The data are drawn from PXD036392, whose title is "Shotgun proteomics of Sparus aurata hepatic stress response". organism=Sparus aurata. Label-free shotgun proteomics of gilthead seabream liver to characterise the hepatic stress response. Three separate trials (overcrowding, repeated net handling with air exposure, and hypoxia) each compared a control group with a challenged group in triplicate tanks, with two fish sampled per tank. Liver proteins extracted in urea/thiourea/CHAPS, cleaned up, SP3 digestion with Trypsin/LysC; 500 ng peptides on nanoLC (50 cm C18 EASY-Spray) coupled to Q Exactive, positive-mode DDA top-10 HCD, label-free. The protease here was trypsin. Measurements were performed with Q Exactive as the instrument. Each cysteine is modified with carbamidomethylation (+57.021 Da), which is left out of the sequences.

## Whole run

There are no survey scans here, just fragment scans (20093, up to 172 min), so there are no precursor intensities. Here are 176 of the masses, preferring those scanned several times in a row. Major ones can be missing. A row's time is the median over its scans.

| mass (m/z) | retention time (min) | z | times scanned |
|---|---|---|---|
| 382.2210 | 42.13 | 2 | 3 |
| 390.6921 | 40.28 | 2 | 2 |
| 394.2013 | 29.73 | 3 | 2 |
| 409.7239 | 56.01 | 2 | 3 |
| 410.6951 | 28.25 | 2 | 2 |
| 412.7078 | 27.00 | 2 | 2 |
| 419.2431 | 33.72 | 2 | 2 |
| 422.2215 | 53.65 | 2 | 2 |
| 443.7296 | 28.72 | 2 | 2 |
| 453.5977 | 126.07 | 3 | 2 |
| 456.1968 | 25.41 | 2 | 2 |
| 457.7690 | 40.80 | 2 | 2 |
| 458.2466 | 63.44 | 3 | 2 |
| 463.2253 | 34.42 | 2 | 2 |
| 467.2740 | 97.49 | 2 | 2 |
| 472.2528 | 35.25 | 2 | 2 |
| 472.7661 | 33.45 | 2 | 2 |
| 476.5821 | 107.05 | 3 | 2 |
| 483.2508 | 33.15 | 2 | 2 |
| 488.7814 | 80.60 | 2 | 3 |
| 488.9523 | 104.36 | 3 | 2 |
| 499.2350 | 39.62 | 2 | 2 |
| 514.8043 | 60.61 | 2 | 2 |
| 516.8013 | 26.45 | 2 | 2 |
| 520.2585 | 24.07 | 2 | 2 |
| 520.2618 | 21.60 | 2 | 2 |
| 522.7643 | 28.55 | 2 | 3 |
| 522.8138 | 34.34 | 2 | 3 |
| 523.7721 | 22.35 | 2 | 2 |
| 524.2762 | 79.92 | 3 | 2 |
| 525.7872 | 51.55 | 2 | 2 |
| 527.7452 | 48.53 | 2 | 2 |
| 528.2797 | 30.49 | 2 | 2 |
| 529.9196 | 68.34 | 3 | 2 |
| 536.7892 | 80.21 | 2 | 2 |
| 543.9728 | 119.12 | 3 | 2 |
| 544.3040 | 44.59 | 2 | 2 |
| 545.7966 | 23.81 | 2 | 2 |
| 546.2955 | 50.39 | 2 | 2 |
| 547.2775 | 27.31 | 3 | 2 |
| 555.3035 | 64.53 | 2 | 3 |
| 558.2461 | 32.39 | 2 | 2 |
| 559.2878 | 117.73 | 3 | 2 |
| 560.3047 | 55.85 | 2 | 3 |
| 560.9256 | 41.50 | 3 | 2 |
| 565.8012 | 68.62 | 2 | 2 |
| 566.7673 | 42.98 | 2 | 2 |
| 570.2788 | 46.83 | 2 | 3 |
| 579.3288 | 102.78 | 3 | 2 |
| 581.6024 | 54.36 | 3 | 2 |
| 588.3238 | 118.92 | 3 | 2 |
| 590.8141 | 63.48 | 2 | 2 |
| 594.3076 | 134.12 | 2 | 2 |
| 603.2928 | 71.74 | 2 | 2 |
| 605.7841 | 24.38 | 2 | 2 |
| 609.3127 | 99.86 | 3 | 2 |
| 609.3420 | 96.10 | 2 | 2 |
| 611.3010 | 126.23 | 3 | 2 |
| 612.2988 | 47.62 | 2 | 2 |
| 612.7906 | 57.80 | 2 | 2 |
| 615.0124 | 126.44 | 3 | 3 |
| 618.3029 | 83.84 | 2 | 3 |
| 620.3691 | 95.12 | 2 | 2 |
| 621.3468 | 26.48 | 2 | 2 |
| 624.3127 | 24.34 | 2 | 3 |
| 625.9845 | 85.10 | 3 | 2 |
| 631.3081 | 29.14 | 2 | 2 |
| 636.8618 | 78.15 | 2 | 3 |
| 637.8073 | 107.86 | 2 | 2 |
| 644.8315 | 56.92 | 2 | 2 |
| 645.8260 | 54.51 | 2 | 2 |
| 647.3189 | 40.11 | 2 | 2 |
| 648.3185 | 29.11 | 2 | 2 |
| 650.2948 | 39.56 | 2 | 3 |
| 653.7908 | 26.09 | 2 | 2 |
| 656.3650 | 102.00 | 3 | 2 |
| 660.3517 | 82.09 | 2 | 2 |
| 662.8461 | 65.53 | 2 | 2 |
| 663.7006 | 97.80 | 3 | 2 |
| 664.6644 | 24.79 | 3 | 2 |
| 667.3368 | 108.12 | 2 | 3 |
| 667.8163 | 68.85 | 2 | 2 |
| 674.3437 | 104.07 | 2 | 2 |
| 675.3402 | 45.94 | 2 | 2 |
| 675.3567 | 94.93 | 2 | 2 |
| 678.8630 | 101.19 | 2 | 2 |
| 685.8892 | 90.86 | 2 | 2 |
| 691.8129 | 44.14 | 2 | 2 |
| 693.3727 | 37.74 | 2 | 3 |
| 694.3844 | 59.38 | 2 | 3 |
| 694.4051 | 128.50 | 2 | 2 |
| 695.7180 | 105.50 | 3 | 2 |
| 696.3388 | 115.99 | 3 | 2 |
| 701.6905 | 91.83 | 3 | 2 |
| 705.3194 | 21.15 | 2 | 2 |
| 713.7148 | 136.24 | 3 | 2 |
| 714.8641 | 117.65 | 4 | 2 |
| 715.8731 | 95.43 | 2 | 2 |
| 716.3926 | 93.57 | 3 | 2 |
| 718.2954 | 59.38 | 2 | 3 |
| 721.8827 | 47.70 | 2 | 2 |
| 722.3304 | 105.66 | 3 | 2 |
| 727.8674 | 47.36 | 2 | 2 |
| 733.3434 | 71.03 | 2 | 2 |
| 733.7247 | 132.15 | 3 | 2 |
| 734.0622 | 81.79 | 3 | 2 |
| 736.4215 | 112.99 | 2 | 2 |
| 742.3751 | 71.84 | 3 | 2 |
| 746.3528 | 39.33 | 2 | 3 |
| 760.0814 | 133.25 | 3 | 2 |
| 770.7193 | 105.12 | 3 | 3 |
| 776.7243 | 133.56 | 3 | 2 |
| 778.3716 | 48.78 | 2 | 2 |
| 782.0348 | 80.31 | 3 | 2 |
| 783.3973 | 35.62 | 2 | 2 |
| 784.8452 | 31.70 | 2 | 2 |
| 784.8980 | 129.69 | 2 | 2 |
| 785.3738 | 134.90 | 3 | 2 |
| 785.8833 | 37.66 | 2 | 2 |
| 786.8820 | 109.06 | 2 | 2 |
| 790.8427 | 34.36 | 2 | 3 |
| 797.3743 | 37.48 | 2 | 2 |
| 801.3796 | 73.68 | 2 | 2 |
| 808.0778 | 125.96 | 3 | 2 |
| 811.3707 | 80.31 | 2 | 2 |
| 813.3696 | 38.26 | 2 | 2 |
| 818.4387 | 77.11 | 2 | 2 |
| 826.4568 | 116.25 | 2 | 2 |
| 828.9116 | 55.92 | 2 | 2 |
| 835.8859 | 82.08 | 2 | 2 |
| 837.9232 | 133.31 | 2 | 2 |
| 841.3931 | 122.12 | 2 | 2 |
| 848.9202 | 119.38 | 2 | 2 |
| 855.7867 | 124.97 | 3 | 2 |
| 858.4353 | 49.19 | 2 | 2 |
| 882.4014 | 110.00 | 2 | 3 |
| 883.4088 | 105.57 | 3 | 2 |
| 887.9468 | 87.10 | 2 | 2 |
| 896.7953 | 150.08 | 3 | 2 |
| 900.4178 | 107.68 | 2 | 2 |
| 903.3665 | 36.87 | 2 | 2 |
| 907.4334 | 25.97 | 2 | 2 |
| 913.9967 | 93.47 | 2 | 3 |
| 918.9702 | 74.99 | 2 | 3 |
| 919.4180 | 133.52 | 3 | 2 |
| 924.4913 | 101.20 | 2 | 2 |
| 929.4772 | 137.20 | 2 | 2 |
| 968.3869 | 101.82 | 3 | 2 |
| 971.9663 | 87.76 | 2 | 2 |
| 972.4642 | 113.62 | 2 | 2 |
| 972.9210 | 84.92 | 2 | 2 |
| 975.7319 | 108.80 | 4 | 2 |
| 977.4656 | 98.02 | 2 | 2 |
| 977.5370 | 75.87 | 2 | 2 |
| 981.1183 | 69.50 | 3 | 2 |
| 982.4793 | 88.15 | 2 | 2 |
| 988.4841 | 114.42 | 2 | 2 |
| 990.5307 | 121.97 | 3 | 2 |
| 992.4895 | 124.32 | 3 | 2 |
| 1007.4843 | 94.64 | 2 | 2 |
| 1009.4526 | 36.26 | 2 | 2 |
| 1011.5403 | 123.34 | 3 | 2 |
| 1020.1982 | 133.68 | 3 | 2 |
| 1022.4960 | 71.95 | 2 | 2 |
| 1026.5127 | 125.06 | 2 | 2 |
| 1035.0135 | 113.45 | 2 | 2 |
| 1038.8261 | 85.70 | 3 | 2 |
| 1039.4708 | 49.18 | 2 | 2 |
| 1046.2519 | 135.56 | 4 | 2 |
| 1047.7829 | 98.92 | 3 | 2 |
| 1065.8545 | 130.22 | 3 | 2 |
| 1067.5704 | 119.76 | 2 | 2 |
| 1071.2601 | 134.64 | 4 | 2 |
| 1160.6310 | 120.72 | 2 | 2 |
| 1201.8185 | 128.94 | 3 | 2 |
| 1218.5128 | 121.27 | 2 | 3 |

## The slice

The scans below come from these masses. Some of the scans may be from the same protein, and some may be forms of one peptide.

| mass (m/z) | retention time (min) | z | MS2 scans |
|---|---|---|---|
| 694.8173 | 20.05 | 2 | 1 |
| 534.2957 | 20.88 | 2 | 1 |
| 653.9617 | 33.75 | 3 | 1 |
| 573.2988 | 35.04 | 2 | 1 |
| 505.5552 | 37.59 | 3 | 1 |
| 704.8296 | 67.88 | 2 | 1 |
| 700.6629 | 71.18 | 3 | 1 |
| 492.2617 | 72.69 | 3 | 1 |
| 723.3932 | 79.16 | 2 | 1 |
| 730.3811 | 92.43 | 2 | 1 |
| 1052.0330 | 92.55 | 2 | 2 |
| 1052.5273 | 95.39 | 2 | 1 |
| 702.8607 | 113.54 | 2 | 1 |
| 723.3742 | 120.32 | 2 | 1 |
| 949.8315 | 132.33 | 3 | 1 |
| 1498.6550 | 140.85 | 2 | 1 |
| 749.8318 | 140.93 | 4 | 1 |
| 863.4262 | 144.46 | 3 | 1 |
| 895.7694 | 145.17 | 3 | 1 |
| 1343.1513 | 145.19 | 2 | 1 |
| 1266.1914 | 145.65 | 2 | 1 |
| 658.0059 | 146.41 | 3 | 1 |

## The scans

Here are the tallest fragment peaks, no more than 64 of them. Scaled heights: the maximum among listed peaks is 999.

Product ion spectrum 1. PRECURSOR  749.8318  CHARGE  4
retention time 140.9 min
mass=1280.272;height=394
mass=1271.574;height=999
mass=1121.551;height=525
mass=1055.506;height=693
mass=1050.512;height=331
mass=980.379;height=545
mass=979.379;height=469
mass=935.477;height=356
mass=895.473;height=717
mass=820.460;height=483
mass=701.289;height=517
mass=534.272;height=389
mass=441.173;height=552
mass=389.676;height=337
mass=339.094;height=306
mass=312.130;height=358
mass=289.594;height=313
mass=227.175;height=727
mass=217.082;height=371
Proposed sequence: SHSEPYYDYGGAFQCLADDAGEVAFVK, probability 90%
Source protein: Serotransferrin (Tf, F2YLA1)
Ions assigned: 820.460 [y_8], 935.477 [y_9], 1050.512 [y_10], 1121.551 [y_11], 312.130 [b_3], 441.173 [b_4], 701.289 [b_6], 979.379 [b_8], 980.379 [b_8 13C]
Apparently also in the isolation window: LLSECFTLCVGAK, 2+, precursor 749.38. Ions: 227.175 [b_2], 534.272 [y_5], 895.473 [y_8], 1055.506 [y_9], 1271.574 [y_11]

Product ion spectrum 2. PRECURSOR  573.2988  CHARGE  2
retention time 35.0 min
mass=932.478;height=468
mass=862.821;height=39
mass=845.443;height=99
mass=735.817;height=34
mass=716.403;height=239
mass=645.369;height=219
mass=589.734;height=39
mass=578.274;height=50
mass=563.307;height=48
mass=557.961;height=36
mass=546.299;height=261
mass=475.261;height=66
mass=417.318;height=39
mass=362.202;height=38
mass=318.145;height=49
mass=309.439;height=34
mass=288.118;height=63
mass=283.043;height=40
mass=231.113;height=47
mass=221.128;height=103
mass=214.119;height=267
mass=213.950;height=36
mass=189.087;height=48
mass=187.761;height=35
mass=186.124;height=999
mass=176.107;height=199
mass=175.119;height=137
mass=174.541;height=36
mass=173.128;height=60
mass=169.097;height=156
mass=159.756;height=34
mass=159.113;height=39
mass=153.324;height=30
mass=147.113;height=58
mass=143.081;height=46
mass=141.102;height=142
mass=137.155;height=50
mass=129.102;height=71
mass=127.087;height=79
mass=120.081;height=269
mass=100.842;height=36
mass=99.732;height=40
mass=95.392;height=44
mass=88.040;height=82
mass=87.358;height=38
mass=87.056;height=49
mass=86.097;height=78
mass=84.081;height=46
Proposed sequence: NVSEAVANSVR, probability 99%
Source protein: Triosephosphate isomerase (TPI1, A0A671Y7U2)
Ions assigned: 175.119 [y_1], 475.261 [y_4], 546.299 [y_5], 645.369 [y_6], 716.403 [y_7], 845.443 [y_8], 932.478 [y_9], 214.119 [b_2], 87.056 [a_1], 186.124 [a_2], 288.118 [internal SEA]

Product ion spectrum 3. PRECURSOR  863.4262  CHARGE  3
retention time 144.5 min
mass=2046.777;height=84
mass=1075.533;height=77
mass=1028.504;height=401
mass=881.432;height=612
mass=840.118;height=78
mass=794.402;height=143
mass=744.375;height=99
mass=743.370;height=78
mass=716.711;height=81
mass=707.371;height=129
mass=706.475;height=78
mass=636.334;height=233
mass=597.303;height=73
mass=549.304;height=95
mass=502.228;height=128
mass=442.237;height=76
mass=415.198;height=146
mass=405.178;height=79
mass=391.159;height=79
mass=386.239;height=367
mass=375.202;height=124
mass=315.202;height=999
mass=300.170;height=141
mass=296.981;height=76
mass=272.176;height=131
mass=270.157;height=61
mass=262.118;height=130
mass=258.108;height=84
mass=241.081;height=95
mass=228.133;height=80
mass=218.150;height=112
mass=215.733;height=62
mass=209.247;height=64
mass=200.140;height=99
Proposed sequence: IWDSLQSVQEFNLFSSASYAPAK, probability 99%
Source protein: Serotransferrin (Tf, F2YLA1)
Ions assigned: 218.150 [y_2], 315.202 [y_3], 386.239 [y_4], 549.304 [y_5], 636.334 [y_6], 707.371 [y_7], 794.402 [y_8], 881.432 [y_9], 1028.504 [y_10], 300.170 [b_2], 415.198 [b_3], 502.228 [b_4], 743.370 [b_6], 200.140 [y_2-H2O], 597.303 [b_5-H2O], 272.176 [a_2], 228.133 [internal VQ], 258.108 [internal QE], 262.118 [internal FN], 375.202 [internal FNL], 391.159 [internal EFN], 405.178 [internal QEF]

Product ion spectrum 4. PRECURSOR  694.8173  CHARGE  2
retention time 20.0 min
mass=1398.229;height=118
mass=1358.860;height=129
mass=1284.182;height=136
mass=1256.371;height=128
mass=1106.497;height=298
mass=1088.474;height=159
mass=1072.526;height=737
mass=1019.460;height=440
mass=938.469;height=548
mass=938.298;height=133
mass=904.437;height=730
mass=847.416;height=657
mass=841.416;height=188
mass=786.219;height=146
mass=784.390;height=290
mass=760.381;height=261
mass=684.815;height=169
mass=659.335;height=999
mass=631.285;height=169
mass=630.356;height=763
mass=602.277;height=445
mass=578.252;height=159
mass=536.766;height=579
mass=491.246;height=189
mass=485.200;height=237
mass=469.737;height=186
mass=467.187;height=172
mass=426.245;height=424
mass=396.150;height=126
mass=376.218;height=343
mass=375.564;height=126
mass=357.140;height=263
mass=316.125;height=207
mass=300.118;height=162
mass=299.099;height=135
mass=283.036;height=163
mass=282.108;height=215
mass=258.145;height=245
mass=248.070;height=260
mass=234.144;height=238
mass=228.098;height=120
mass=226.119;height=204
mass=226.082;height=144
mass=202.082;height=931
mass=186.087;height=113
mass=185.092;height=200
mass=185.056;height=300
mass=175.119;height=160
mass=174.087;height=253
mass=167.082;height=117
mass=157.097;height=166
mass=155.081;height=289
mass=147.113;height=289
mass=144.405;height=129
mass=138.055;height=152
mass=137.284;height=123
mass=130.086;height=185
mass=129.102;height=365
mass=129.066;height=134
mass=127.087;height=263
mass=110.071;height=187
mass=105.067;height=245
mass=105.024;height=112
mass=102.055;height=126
Proposed sequence: AGGPSDGSTPADAASK, probability 99%
Source protein: WASH complex subunit 4 (WASHC4, A0A671TTY9)
Ions assigned: 147.113 [y_1], 234.144 [y_2], 376.218 [y_4], 491.246 [y_5], 659.335 [y_7], 760.381 [y_8], 847.416 [y_9], 904.437 [y_10], 1019.460 [y_11], 1106.497 [y_12], 602.277 [y_13²⁺], 129.066 [b_2], 186.087 [b_3], 485.200 [b_6], 129.102 [y_1-H2O], 130.086 [y_1-NH3], 1088.474 [y_12-H2O], 467.187 [b_6-H2O], 282.108 [internal PSD-H2O], 300.118 [internal PSD], 357.140 [internal GPSD]

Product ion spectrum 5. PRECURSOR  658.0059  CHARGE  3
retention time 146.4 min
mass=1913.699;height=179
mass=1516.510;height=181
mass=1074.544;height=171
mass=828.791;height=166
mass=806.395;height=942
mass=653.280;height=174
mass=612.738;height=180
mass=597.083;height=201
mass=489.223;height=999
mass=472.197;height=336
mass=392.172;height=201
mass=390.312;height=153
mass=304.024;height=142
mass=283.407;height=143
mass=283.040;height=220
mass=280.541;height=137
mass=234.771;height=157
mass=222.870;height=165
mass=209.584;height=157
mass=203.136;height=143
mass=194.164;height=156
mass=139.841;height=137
Proposed sequence: LTFMTSTLATVFGIPGCR, probability 60%
Source protein: Aminomethyltransferase (AMT, A0A671YXI7), if the peptide is right
Ions assigned: 392.172 [y_3], 489.223 [y_4], 806.395 [y_7], 472.197 [y_4-NH3]

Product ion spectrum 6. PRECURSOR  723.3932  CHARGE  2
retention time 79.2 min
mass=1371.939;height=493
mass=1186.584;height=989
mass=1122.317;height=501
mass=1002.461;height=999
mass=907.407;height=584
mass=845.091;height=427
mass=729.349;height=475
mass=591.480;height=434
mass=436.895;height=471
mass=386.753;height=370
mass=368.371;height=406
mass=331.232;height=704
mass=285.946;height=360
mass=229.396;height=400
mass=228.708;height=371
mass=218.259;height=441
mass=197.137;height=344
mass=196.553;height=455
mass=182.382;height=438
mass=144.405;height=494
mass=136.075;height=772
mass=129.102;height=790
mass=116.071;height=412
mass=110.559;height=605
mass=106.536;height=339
Proposed sequence: RDNTIECIIAIK, probability 90%
Source protein: Serotransferrin (Tf, F2YLA1)
Ions assigned: 331.232 [y_3], 729.349 [b_6], 1002.461 [b_8], 1186.584 [b_10], 129.102 [y_1-H2O]

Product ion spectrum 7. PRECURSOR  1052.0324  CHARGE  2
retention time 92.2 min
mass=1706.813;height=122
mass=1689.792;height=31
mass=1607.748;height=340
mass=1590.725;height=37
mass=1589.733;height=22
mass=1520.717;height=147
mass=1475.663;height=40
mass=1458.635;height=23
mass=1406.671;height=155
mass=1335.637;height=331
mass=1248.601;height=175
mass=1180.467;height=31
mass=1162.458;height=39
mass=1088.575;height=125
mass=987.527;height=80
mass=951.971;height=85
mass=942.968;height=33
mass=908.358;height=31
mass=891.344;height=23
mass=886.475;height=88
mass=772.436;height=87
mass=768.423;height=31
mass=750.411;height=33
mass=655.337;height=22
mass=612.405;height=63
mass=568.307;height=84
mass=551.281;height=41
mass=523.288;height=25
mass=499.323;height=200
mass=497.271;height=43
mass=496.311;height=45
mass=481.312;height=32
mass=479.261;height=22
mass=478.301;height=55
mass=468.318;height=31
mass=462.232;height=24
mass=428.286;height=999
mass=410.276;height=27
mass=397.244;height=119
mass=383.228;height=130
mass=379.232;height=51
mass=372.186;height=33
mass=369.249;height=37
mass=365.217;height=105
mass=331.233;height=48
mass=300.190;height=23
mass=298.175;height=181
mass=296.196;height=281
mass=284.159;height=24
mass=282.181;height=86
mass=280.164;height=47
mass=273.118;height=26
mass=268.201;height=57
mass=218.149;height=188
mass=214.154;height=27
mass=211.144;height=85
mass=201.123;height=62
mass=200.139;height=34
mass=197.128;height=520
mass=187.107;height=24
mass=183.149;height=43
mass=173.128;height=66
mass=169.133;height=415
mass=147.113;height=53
Proposed sequence: SLPVVSNASCTTNCLAPLAK, probability 99%
Source protein: Glyceraldehyde-3-phosphate dehydrogenase (GAPDH, A0A671WIK2)
Ions assigned: 147.113 [y_1], 218.149 [y_2], 331.233 [y_3], 428.286 [y_4], 499.323 [y_5], 612.405 [y_6], 772.436 [y_7], 886.475 [y_8], 987.527 [y_9], 1088.575 [y_10], 1248.601 [y_11], 1335.637 [y_12], 1406.671 [y_13], 1520.717 [y_14], 1607.748 [y_15], 1706.813 [y_16], 951.971 [y_18²⁺], 201.123 [b_2], 298.175 [b_3], 397.244 [b_4], 496.311 [b_5], 768.423 [b_8], 200.139 [y_2-H2O], 410.276 [y_4-H2O], 1589.733 [y_15-H2O], 1590.725 [y_15-NH3], 1689.792 [y_16-NH3], 942.968 [y_18-H2O²⁺], 280.164 [b_3-H2O], 379.232 [b_4-H2O], 478.301 [b_5-H2O], 750.411 [b_8-H2O], 173.128 [a_2], 369.249 [a_4], 468.318 [a_5], 169.133 [internal PV-CO], 183.149 [internal LP-CO], 187.107 [internal VS], 197.128 [internal PV], 211.144 [internal LP], 273.118 [internal SNA], 282.181 [internal LAP], 296.196 [internal PVV], 372.186 [internal VSNA], 383.228 [internal PVVS], 497.271 [internal PVVSN], 568.307 [internal PVVSNA]

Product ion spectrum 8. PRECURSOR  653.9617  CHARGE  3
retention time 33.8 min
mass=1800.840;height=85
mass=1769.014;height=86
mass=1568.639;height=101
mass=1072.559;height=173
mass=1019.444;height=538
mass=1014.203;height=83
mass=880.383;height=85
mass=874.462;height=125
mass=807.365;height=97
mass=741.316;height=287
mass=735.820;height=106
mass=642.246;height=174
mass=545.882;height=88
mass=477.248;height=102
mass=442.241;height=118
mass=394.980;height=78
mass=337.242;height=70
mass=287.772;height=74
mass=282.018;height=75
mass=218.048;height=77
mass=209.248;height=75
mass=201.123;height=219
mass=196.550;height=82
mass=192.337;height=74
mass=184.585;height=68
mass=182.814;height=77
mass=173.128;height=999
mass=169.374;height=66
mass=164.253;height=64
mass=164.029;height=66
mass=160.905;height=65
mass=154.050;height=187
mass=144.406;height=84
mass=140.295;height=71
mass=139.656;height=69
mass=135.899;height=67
Proposed sequence: TVSSQSDHVPDGASDLCGK, probability 60%
Source protein: Lipase maturation factor (LMF2, A0A671VP01), if the peptide is right
Ions assigned: 477.248 [y_4], 807.365 [y_8], 1019.444 [y_10], 880.383 [y_17²⁺], 201.123 [b_2], 173.128 [a_2]

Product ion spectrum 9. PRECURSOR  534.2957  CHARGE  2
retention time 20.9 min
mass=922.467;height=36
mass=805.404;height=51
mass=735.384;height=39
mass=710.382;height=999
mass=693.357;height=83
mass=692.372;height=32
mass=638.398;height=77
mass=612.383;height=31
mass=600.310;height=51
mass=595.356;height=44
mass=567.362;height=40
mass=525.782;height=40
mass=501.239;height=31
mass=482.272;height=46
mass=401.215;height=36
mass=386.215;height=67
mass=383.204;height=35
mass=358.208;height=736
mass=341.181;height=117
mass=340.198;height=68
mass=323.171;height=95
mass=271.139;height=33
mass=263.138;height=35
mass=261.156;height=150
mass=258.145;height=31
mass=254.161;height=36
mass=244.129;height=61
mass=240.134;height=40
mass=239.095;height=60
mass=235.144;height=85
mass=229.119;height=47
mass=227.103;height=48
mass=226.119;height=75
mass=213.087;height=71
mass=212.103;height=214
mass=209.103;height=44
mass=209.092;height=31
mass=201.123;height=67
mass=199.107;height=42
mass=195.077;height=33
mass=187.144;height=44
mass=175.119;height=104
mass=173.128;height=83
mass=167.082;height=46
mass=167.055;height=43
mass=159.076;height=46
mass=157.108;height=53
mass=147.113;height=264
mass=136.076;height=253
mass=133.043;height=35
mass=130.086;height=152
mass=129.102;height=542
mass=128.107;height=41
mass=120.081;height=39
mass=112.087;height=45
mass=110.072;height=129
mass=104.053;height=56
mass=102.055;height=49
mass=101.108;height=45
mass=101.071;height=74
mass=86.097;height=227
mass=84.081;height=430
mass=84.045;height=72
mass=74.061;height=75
Proposed sequence: RPEVLDPNK, probability 99%
Source protein: Cytochrome b-c1 complex subunit Rieske, mitochondrial (UQCRFS1, A0A0F6MX77)
Ions assigned: 147.113 [y_1], 261.156 [y_2], 358.208 [y_3], 254.161 [b_2], 383.204 [b_3], 482.272 [b_4], 595.356 [b_5], 710.382 [b_6], 129.102 [y_1-H2O], 130.086 [y_1-NH3], 244.129 [y_2-NH3], 340.198 [y_3-H2O], 341.181 [y_3-NH3], 692.372 [b_6-H2O], 693.357 [b_6-NH3], 567.362 [a_5], 525.782 [prec-NH3²⁺], 199.107 [internal PE-CO], 201.123 [internal EV-CO], 209.092 [internal PE-H2O], 212.103 [internal PN], 213.087 [internal DP], 227.103 [internal PE], 229.119 [internal EV], 84.045 [imm(E-H2O)], 84.081 [imm(K-NH3)], 86.097 [imm(L/I)], 101.108 [imm(K)], 102.055 [imm(E)], 112.087 [imm(R-NH3)]

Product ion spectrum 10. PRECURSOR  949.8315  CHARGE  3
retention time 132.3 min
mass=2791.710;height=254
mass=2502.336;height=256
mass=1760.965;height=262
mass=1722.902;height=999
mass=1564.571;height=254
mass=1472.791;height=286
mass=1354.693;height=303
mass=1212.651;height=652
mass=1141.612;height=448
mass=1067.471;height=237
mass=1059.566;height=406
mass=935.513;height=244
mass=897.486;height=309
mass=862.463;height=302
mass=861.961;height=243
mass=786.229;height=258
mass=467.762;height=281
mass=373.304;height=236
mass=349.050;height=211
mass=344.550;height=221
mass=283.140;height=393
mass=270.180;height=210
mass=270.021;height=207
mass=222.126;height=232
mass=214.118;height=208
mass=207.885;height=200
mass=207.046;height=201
Proposed sequence: IVGGDEASPGQIPWQVALMSHSVALQR selected as M+1, probability 60%
Source protein: Coagulation factor IX (f9b, A0A671VI56), if the peptide is right
Ions assigned: 897.486 [y_8], 1141.612 [y_10], 1212.651 [y_11], 1722.902 [y_15], 861.961 [y_15²⁺], 1059.566 [y_19²⁺], 270.180 [b_3], 214.118 [internal VGG], 283.140 [internal PGQ], 862.463 [y_15²⁺ 13C]

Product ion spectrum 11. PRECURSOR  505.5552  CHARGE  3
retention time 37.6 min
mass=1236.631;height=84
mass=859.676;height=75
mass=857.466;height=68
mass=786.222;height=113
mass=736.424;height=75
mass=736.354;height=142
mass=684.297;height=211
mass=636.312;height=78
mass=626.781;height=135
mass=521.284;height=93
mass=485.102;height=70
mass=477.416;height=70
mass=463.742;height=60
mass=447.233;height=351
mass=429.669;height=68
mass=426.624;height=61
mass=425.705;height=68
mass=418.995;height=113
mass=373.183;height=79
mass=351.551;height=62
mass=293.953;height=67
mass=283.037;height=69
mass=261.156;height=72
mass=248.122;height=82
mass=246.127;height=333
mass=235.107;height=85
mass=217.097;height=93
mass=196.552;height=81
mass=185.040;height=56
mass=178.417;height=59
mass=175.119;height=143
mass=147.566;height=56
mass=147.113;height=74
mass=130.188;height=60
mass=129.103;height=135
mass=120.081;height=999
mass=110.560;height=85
Proposed sequence: FDEDDTRDAQFR, probability 99%
Source protein: Leukocyte elastase inhibitor (LOC115569725, A0A671Z3E8)
Ions assigned: 175.119 [y_1], 521.284 [y_4], 636.312 [y_5], 447.233 [y_7²⁺], 626.781 [y_10²⁺], 684.297 [y_11²⁺], 235.107 [a_2], 373.183 [internal DTR], 120.081 [imm(F)]

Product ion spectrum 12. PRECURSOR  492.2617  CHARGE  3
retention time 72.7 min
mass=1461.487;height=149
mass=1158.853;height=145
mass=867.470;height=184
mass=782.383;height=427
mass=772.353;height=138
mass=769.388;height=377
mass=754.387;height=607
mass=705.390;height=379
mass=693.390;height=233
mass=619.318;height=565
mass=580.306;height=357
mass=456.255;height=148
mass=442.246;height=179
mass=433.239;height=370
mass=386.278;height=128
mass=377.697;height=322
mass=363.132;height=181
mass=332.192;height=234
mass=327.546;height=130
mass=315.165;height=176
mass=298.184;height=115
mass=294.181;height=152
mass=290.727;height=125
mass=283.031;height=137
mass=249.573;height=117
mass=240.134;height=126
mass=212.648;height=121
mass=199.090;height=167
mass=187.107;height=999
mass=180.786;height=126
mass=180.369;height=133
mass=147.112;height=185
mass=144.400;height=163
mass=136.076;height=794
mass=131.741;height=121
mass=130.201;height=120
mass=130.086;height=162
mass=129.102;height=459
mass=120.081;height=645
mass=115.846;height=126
Proposed sequence: AIRDYYLFTGQK, probability 99%
Source protein: Deoxyribose-phosphate aldolase (DERA, A0A671TPJ9)
Ions assigned: 147.112 [y_1], 332.192 [y_3], 433.239 [y_4], 580.306 [y_5], 693.390 [y_6], 456.255 [b_4], 619.318 [b_5], 782.383 [b_6], 129.102 [y_1-H2O], 130.086 [y_1-NH3], 315.165 [y_3-NH3], 754.387 [a_6], 120.081 [imm(F)], 136.076 [imm(Y)]

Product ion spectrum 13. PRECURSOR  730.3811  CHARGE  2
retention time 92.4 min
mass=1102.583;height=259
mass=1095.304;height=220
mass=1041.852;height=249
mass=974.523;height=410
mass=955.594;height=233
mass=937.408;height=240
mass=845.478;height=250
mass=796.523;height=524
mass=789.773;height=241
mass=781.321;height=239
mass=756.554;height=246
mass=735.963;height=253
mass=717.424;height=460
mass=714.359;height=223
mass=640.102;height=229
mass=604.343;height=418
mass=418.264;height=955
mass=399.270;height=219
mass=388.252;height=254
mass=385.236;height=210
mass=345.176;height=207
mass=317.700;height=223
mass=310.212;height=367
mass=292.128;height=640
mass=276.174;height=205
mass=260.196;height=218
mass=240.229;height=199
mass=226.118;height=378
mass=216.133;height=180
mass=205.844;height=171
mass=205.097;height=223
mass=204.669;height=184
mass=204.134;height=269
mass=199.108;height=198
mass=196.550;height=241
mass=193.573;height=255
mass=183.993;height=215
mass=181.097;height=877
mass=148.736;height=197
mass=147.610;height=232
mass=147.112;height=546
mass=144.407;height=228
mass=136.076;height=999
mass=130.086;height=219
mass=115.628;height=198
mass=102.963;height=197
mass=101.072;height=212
Proposed sequence: GSVNQEQLWSALK, probability 99%
Source protein: allantoinase (zgc:103559, A0A671VRV0)
Ions assigned: 147.112 [y_1], 260.196 [y_2], 418.264 [y_4], 604.343 [y_5], 717.424 [y_6], 845.478 [y_7], 974.523 [y_8], 1102.583 [y_9], 130.086 [y_1-NH3], 226.118 [b_3-H2O], 216.133 [a_3], 101.072 [imm(Q)]

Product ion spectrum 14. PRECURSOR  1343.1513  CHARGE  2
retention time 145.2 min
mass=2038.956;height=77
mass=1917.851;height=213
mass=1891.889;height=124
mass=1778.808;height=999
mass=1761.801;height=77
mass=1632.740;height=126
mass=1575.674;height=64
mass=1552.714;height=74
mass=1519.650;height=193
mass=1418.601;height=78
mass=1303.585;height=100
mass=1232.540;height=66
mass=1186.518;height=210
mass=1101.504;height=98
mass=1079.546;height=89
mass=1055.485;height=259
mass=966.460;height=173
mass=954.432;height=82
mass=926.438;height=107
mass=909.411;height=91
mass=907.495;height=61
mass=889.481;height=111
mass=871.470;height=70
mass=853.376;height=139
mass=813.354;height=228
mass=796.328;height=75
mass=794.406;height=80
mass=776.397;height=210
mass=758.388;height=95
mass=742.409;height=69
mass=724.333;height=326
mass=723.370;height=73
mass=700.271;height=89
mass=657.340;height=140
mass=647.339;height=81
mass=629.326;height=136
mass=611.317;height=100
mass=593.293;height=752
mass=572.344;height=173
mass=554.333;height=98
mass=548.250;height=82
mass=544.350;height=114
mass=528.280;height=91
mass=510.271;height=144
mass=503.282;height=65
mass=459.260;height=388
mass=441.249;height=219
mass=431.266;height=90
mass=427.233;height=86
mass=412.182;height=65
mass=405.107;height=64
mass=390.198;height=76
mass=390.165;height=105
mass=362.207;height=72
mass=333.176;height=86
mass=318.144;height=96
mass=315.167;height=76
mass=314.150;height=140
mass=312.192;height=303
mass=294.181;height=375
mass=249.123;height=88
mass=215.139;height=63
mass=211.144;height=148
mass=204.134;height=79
Proposed sequence: TSFPLTFIPEANCQILEMPYEGK, probability 99%
Source protein: Leukocyte elastase inhibitor (LOC115569725, A0A671Z3E8)
Ions assigned: 204.134 [y_2], 333.176 [y_3], 593.293 [y_5], 724.333 [y_6], 853.376 [y_7], 966.460 [y_8], 1079.546 [y_9], 1552.714 [y_13], 1778.808 [y_15], 1891.889 [y_16], 2038.956 [y_17], 647.339 [b_6], 794.406 [b_7], 907.495 [b_8], 315.167 [y_3-H2O], 318.144 [b_3-H2O], 528.280 [b_5-H2O], 629.326 [b_6-H2O], 776.397 [b_7-H2O], 889.481 [b_8-H2O], 211.144 [internal PL], 215.139 [internal LT], 249.123 [internal TF], 294.181 [internal PLT-H2O], 312.192 [internal PLT], 362.207 [internal LTF], 390.165 [internal PYE], 412.182 [internal PEAN], 459.260 [internal FPLT], 572.344 [internal PLTFI], 700.271 [internal PEANCQ]

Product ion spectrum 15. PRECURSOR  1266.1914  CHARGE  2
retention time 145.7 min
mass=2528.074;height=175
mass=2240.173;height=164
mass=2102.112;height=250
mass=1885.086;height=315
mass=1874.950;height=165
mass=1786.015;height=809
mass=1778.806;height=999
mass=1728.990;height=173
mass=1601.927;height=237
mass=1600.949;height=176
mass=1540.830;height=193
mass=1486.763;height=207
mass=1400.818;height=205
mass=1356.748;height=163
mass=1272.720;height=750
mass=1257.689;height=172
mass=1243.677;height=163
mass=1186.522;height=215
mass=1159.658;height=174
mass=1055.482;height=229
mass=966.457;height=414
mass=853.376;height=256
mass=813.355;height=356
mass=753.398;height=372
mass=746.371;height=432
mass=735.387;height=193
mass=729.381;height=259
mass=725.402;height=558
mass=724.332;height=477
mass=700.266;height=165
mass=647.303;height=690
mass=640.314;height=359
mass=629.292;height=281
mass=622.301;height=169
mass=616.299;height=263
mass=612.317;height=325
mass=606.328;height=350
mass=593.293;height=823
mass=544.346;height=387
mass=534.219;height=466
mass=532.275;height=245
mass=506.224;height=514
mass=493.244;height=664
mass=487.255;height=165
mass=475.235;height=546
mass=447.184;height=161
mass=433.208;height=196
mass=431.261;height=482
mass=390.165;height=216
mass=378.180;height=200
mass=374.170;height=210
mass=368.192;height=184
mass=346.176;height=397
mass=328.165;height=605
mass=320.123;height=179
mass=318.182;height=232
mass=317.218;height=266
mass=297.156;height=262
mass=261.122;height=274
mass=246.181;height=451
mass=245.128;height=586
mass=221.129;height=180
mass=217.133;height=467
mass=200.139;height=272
Proposed sequence: DVDGFLVGGASLKPEFIEIINAKV, probability 99%
Source protein: Triosephosphate isomerase (TPI1, A0A671Y7U2)
Ions assigned: 246.181 [y_2], 317.218 [y_3], 431.261 [y_4], 544.346 [y_5], 1272.720 [y_11], 1400.818 [y_12], 1728.990 [y_16], 1786.015 [y_17], 1885.086 [y_18], 534.219 [b_5], 647.303 [b_6], 746.371 [b_7], 1874.950 [b_18], 629.292 [b_6-H2O], 506.224 [a_5], 1257.689 [prec-NH3²⁺], 318.182 [internal GFL], 320.123 [internal DGF], 374.170 [internal PEF], 433.208 [internal DGFL], 487.255 [internal PEFI], 616.299 [internal PEFIE], 729.381 [internal PEFIEI]

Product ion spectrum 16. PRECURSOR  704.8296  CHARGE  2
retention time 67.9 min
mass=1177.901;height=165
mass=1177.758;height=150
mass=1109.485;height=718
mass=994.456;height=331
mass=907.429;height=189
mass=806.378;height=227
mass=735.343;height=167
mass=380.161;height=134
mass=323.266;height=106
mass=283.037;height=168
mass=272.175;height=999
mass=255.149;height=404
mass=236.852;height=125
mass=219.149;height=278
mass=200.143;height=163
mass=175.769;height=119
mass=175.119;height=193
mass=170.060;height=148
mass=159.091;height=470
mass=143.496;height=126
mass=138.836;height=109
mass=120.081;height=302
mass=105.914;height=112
Proposed sequence: WIDSTACLSAER, probability 99%
Source protein: Acyl-coenzyme A thioesterase 11 (ACOT11, A0A671XTR2)
Ions assigned: 175.119 [y_1], 735.343 [y_6], 806.378 [y_7], 907.429 [y_8], 994.456 [y_9], 1109.485 [y_10], 272.175 [a_2], 159.091 [imm(W)]

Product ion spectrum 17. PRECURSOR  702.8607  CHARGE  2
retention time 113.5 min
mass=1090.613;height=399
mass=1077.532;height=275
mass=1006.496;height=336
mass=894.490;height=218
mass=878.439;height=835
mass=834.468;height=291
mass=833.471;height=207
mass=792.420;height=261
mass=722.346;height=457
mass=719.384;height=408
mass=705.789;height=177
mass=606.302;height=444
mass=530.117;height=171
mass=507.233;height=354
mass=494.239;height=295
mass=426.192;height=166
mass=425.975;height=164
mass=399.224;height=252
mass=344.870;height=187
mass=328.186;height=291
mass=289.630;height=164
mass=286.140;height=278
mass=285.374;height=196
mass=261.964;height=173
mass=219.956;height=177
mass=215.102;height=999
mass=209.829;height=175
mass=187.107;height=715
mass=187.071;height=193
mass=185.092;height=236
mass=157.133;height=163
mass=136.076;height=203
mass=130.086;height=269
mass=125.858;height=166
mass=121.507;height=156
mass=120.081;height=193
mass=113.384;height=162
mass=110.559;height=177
Proposed sequence: DVLAQGVLDSMTR, probability 99%
Source protein: Leukocyte elastase inhibitor (LOC115569725, A0A671Z3E8)
Ions assigned: 494.239 [y_4], 722.346 [y_6], 878.439 [y_8], 1006.496 [y_9], 1077.532 [y_10], 215.102 [b_2], 328.186 [b_3], 399.224 [b_4], 187.107 [a_2]
Apparently also in the isolation window: GDIGEVLLVGGMSR, 2+, precursor 701.87. Ions: 286.140 [b_3], 507.233 [y_5], 606.302 [y_6], 719.384 [y_7]

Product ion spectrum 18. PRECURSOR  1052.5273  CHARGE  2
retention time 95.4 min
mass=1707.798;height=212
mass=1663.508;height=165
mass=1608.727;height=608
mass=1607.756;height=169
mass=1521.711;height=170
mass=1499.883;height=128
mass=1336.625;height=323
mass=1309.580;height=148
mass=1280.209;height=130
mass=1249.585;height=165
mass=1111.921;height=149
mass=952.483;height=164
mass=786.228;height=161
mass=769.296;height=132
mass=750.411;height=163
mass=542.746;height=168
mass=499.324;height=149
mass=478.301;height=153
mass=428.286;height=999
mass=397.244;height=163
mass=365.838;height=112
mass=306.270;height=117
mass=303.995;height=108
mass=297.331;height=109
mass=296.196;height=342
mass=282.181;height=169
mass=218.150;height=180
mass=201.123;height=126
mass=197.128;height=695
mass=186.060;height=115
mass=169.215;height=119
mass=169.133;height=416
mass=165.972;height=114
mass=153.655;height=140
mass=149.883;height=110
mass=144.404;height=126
Compared with scan 7, this peptide measures about 0.99 Da heavier. The peaks in common include scan 7's b_2, b_4, y_2, y_4 and y_5. Moved by the same mass: scan 7's y_11 to 1249.585, y_12 to 1336.625, y_14 to 1521.711, y_15 to 1608.727, y_16 to 1707.798.
Proposed sequence: SLPVVSNASCTTN(deam)CLAPLAK, probability 85%
Source protein: Glyceraldehyde-3-phosphate dehydrogenase (GAPDH, A0A671WIK2)
Ions assigned: 218.150 [y_2], 428.286 [y_4], 499.324 [y_5], 1249.585 [y_11], 1336.625 [y_12], 1521.711 [y_14], 1608.727 [y_15], 1707.798 [y_16], 201.123 [b_2], 397.244 [b_4], 478.301 [b_5-H2O], 750.411 [b_8-H2O], 169.133 [internal PV-CO], 197.128 [internal PV], 282.181 [internal LAP], 296.196 [internal PVV]

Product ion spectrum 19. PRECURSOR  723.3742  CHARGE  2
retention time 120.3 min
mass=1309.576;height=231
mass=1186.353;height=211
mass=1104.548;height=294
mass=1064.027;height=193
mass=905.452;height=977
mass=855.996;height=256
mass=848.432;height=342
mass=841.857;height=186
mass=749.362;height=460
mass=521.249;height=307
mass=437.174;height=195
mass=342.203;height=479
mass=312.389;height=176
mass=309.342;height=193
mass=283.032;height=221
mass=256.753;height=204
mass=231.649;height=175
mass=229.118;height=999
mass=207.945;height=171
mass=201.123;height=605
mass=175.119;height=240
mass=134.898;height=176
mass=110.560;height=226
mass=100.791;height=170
Proposed sequence: DLLAQGVLDNMTR, probability 99%
Source protein: a variant or close relative of Leukocyte elastase inhibitor (LOC115569725, A0A671Z3E8)
Ions assigned: 175.119 [y_1], 521.249 [y_4], 749.362 [y_6], 848.432 [y_7], 905.452 [y_8], 1104.548 [y_10], 229.118 [b_2], 342.203 [b_3], 201.123 [a_2]

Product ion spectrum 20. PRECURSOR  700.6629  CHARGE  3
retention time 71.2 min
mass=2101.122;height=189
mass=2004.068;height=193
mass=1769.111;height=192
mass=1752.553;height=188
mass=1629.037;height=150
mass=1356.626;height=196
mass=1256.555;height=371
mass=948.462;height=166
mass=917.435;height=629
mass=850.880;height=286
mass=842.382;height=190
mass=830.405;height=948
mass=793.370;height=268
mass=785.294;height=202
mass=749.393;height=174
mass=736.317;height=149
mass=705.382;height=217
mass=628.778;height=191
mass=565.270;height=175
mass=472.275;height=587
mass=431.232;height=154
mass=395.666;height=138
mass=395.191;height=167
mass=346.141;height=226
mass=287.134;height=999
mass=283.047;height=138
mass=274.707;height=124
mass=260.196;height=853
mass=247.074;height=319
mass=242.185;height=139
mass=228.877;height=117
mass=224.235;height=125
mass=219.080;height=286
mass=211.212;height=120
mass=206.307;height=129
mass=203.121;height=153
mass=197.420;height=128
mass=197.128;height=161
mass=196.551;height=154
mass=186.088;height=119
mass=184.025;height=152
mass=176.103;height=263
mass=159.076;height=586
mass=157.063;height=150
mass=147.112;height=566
Proposed sequence: TGQIDMVVSDHSPCTPDLK, probability 99%
Source protein: allantoinase (zgc:103559, A0A671VRV0)
Ions assigned: 147.112 [y_1], 260.196 [y_2], 472.275 [y_4], 830.405 [y_7], 917.435 [y_8], 1256.555 [y_11], 628.778 [y_11²⁺], 793.370 [y_14²⁺], 850.880 [y_15²⁺], 159.076 [b_2], 287.134 [b_3], 242.185 [y_2-H2O], 186.088 [internal GQ], 219.080 [internal DM-CO], 247.074 [internal DM], 346.141 [internal DMV]

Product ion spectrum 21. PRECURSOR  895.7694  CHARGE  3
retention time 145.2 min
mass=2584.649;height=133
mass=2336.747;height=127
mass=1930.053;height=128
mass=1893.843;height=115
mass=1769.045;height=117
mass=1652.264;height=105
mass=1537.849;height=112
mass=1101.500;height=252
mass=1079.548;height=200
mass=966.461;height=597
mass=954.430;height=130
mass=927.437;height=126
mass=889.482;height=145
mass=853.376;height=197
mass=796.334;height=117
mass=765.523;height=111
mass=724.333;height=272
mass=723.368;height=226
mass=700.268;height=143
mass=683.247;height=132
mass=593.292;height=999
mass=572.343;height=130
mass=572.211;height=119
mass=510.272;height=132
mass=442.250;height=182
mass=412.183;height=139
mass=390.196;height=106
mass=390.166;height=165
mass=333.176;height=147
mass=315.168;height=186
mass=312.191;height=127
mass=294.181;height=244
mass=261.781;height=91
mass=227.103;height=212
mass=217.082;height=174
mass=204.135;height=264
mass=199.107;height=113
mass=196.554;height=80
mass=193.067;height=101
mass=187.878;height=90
The same neutral mass as scan 14, in a different charge state and at about the same time. The peaks in common include scan 14's y_2, y_3, y_5, y_6, y_7, y_8 and y_9.
Proposed sequence: TSFPLTFIPEANCQILEMPYEGK, probability 90%
Source protein: Leukocyte elastase inhibitor (LOC115569725, A0A671Z3E8)
Ions assigned: 204.135 [y_2], 333.176 [y_3], 593.292 [y_5], 724.333 [y_6], 853.376 [y_7], 966.461 [y_8], 1079.548 [y_9], 315.168 [y_3-H2O], 889.482 [b_8-H2O], 199.107 [internal PE-CO], 227.103 [internal PE], 294.181 [internal PLT-H2O], 312.191 [internal PLT], 390.166 [internal PYE], 412.183 [internal PEAN], 572.211 [internal PEANC], 572.343 [internal PLTFI], 700.268 [internal PEANCQ]
Apparently also in the isolation window: DCENSYPGMITDAMFCAGYLEGGK, 3+, precursor 896.04. Ions: 390.196 [y_4], 723.368 [y_7], 954.430 [y_9], 1101.500 [y_10]

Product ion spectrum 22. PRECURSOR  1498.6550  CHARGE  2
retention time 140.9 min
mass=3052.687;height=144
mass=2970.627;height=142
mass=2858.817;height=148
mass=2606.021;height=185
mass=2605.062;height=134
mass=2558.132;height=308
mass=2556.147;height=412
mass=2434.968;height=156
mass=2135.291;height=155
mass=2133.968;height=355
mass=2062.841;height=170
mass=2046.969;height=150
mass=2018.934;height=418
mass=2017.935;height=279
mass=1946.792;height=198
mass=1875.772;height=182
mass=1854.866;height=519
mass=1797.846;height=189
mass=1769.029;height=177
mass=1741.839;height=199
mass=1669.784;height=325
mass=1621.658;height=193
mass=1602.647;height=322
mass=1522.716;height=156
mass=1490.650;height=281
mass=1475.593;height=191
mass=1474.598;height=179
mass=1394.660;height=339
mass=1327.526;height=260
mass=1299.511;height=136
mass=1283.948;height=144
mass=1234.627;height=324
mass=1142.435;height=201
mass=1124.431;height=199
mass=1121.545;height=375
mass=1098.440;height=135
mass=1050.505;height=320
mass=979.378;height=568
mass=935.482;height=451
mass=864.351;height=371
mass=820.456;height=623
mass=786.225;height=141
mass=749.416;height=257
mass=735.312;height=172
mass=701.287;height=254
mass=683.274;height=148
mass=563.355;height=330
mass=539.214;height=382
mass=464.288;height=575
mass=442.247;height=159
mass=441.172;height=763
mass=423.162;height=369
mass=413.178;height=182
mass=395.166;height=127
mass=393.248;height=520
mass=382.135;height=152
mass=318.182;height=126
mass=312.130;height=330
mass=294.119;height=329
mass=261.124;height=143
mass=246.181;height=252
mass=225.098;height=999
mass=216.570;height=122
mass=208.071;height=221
The same neutral mass as scan 1, in a different charge state and at about the same time. Recurring here: scan 1's b_3, b_4, b_6, b_8, y_8, y_9, y_10 and y_11.
Proposed sequence: SHSEPYYDYGGAFQCLADDAGEVAFVK, probability 99%
Source protein: Serotransferrin (Tf, F2YLA1)
Ions assigned: 246.181 [y_2], 393.248 [y_3], 464.288 [y_4], 563.355 [y_5], 749.416 [y_7], 820.456 [y_8], 935.482 [y_9], 1050.505 [y_10], 1121.545 [y_11], 1234.627 [y_12], 1394.660 [y_13], 1522.716 [y_14], 1669.784 [y_15], 1797.846 [y_17], 1854.866 [y_18], 2017.935 [y_19], 2556.147 [y_23], 225.098 [b_2], 312.130 [b_3], 441.172 [b_4], 701.287 [b_6], 864.351 [b_7], 979.378 [b_8], 1142.435 [b_9], 1327.526 [b_12], 1474.598 [b_13], 1602.647 [b_14], 1875.772 [b_16], 1946.792 [b_17], 294.119 [b_3-H2O], 423.162 [b_4-H2O], 683.274 [b_6-H2O], 413.178 [a_4], 261.124 [internal PY], 318.182 [internal VAF], 539.214 [internal PYYD], 1475.593 [b_13 13C], 2018.934 [y_19 13C]

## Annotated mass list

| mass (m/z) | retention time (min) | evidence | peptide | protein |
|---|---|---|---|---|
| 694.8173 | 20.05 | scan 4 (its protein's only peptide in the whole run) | AGGPSDGSTPADAASK | WASHC4 (rests on one peptide) |
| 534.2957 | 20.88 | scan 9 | RPEVLDPNK | UQCRFS1 |
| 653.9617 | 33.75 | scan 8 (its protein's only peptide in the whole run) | TVSSQSDHVPDGASDLCGK (uncertain) | LMF2, if the peptide is right (rests on one peptide) |
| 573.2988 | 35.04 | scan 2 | NVSEAVANSVR | TPI1 |
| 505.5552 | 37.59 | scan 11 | FDEDDTRDAQFR | Leukocyte elastase inhibitor (A0A671Z3E8) |
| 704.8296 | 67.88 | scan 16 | WIDSTACLSAER | ACOT11 |
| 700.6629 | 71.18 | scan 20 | TGQIDMVVSDHSPCTPDLK | allantoinase (A0A671VRV0) |
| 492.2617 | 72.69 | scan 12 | AIRDYYLFTGQK | DERA |
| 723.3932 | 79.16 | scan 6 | RDNTIECIIAIK | Serotransferrin (F2YLA1) |
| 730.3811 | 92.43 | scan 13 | GSVNQEQLWSALK | allantoinase (A0A671VRV0) |
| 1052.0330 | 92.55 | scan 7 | SLPVVSNASCTTNCLAPLAK | GAPDH |
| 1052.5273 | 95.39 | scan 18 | SLPVVSNASCTTN(deam)CLAPLAK | GAPDH |
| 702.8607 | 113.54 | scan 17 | DVLAQGVLDSMTR | Leukocyte elastase inhibitor (A0A671Z3E8) |
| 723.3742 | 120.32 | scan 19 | DLLAQGVLDNMTR | a variant or close relative of Leukocyte elastase inhibitor (A0A671Z3E8) |
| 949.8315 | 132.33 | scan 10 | IVGGDEASPGQIPWQVALMSHSVALQR selected as M+1 (uncertain) | f9b, if the peptide is right |
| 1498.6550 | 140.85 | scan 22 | SHSEPYYDYGGAFQCLADDAGEVAFVK | Serotransferrin (F2YLA1) |
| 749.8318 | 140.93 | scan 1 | SHSEPYYDYGGAFQCLADDAGEVAFVK | Serotransferrin (F2YLA1) |
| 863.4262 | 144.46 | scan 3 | IWDSLQSVQEFNLFSSASYAPAK | Serotransferrin (F2YLA1) |
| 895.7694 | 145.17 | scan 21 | TSFPLTFIPEANCQILEMPYEGK | Leukocyte elastase inhibitor (A0A671Z3E8) |
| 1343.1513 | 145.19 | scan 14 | TSFPLTFIPEANCQILEMPYEGK | Leukocyte elastase inhibitor (A0A671Z3E8) |
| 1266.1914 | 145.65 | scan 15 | DVDGFLVGGASLKPEFIEIINAKV | TPI1 |
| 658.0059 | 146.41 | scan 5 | LTFMTSTLATVFGIPGCR (uncertain) | AMT, if the peptide is right |

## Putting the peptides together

- Scans 1, 3, 6 and 22: 3 peptides of Serotransferrin (Tf, F2YLA1). These scans cover residues 52-63, 192-218 and 270-292 of its 691 residues.
- Scans 2 and 15: 2 peptides of Triosephosphate isomerase (TPI1, A0A671Y7U2). These scans cover residues 185-195 and 215-238 of its 238 residues.
- Scans 11, 14, 17, 19 and 21: 4 peptides of Leukocyte elastase inhibitor (LOC115569725, A0A671Z3E8) or of its close relatives.
- Scans 13 and 20: 2 peptides of allantoinase (zgc:103559, A0A671VRV0). These scans cover residues 303-334 of its 471 residues.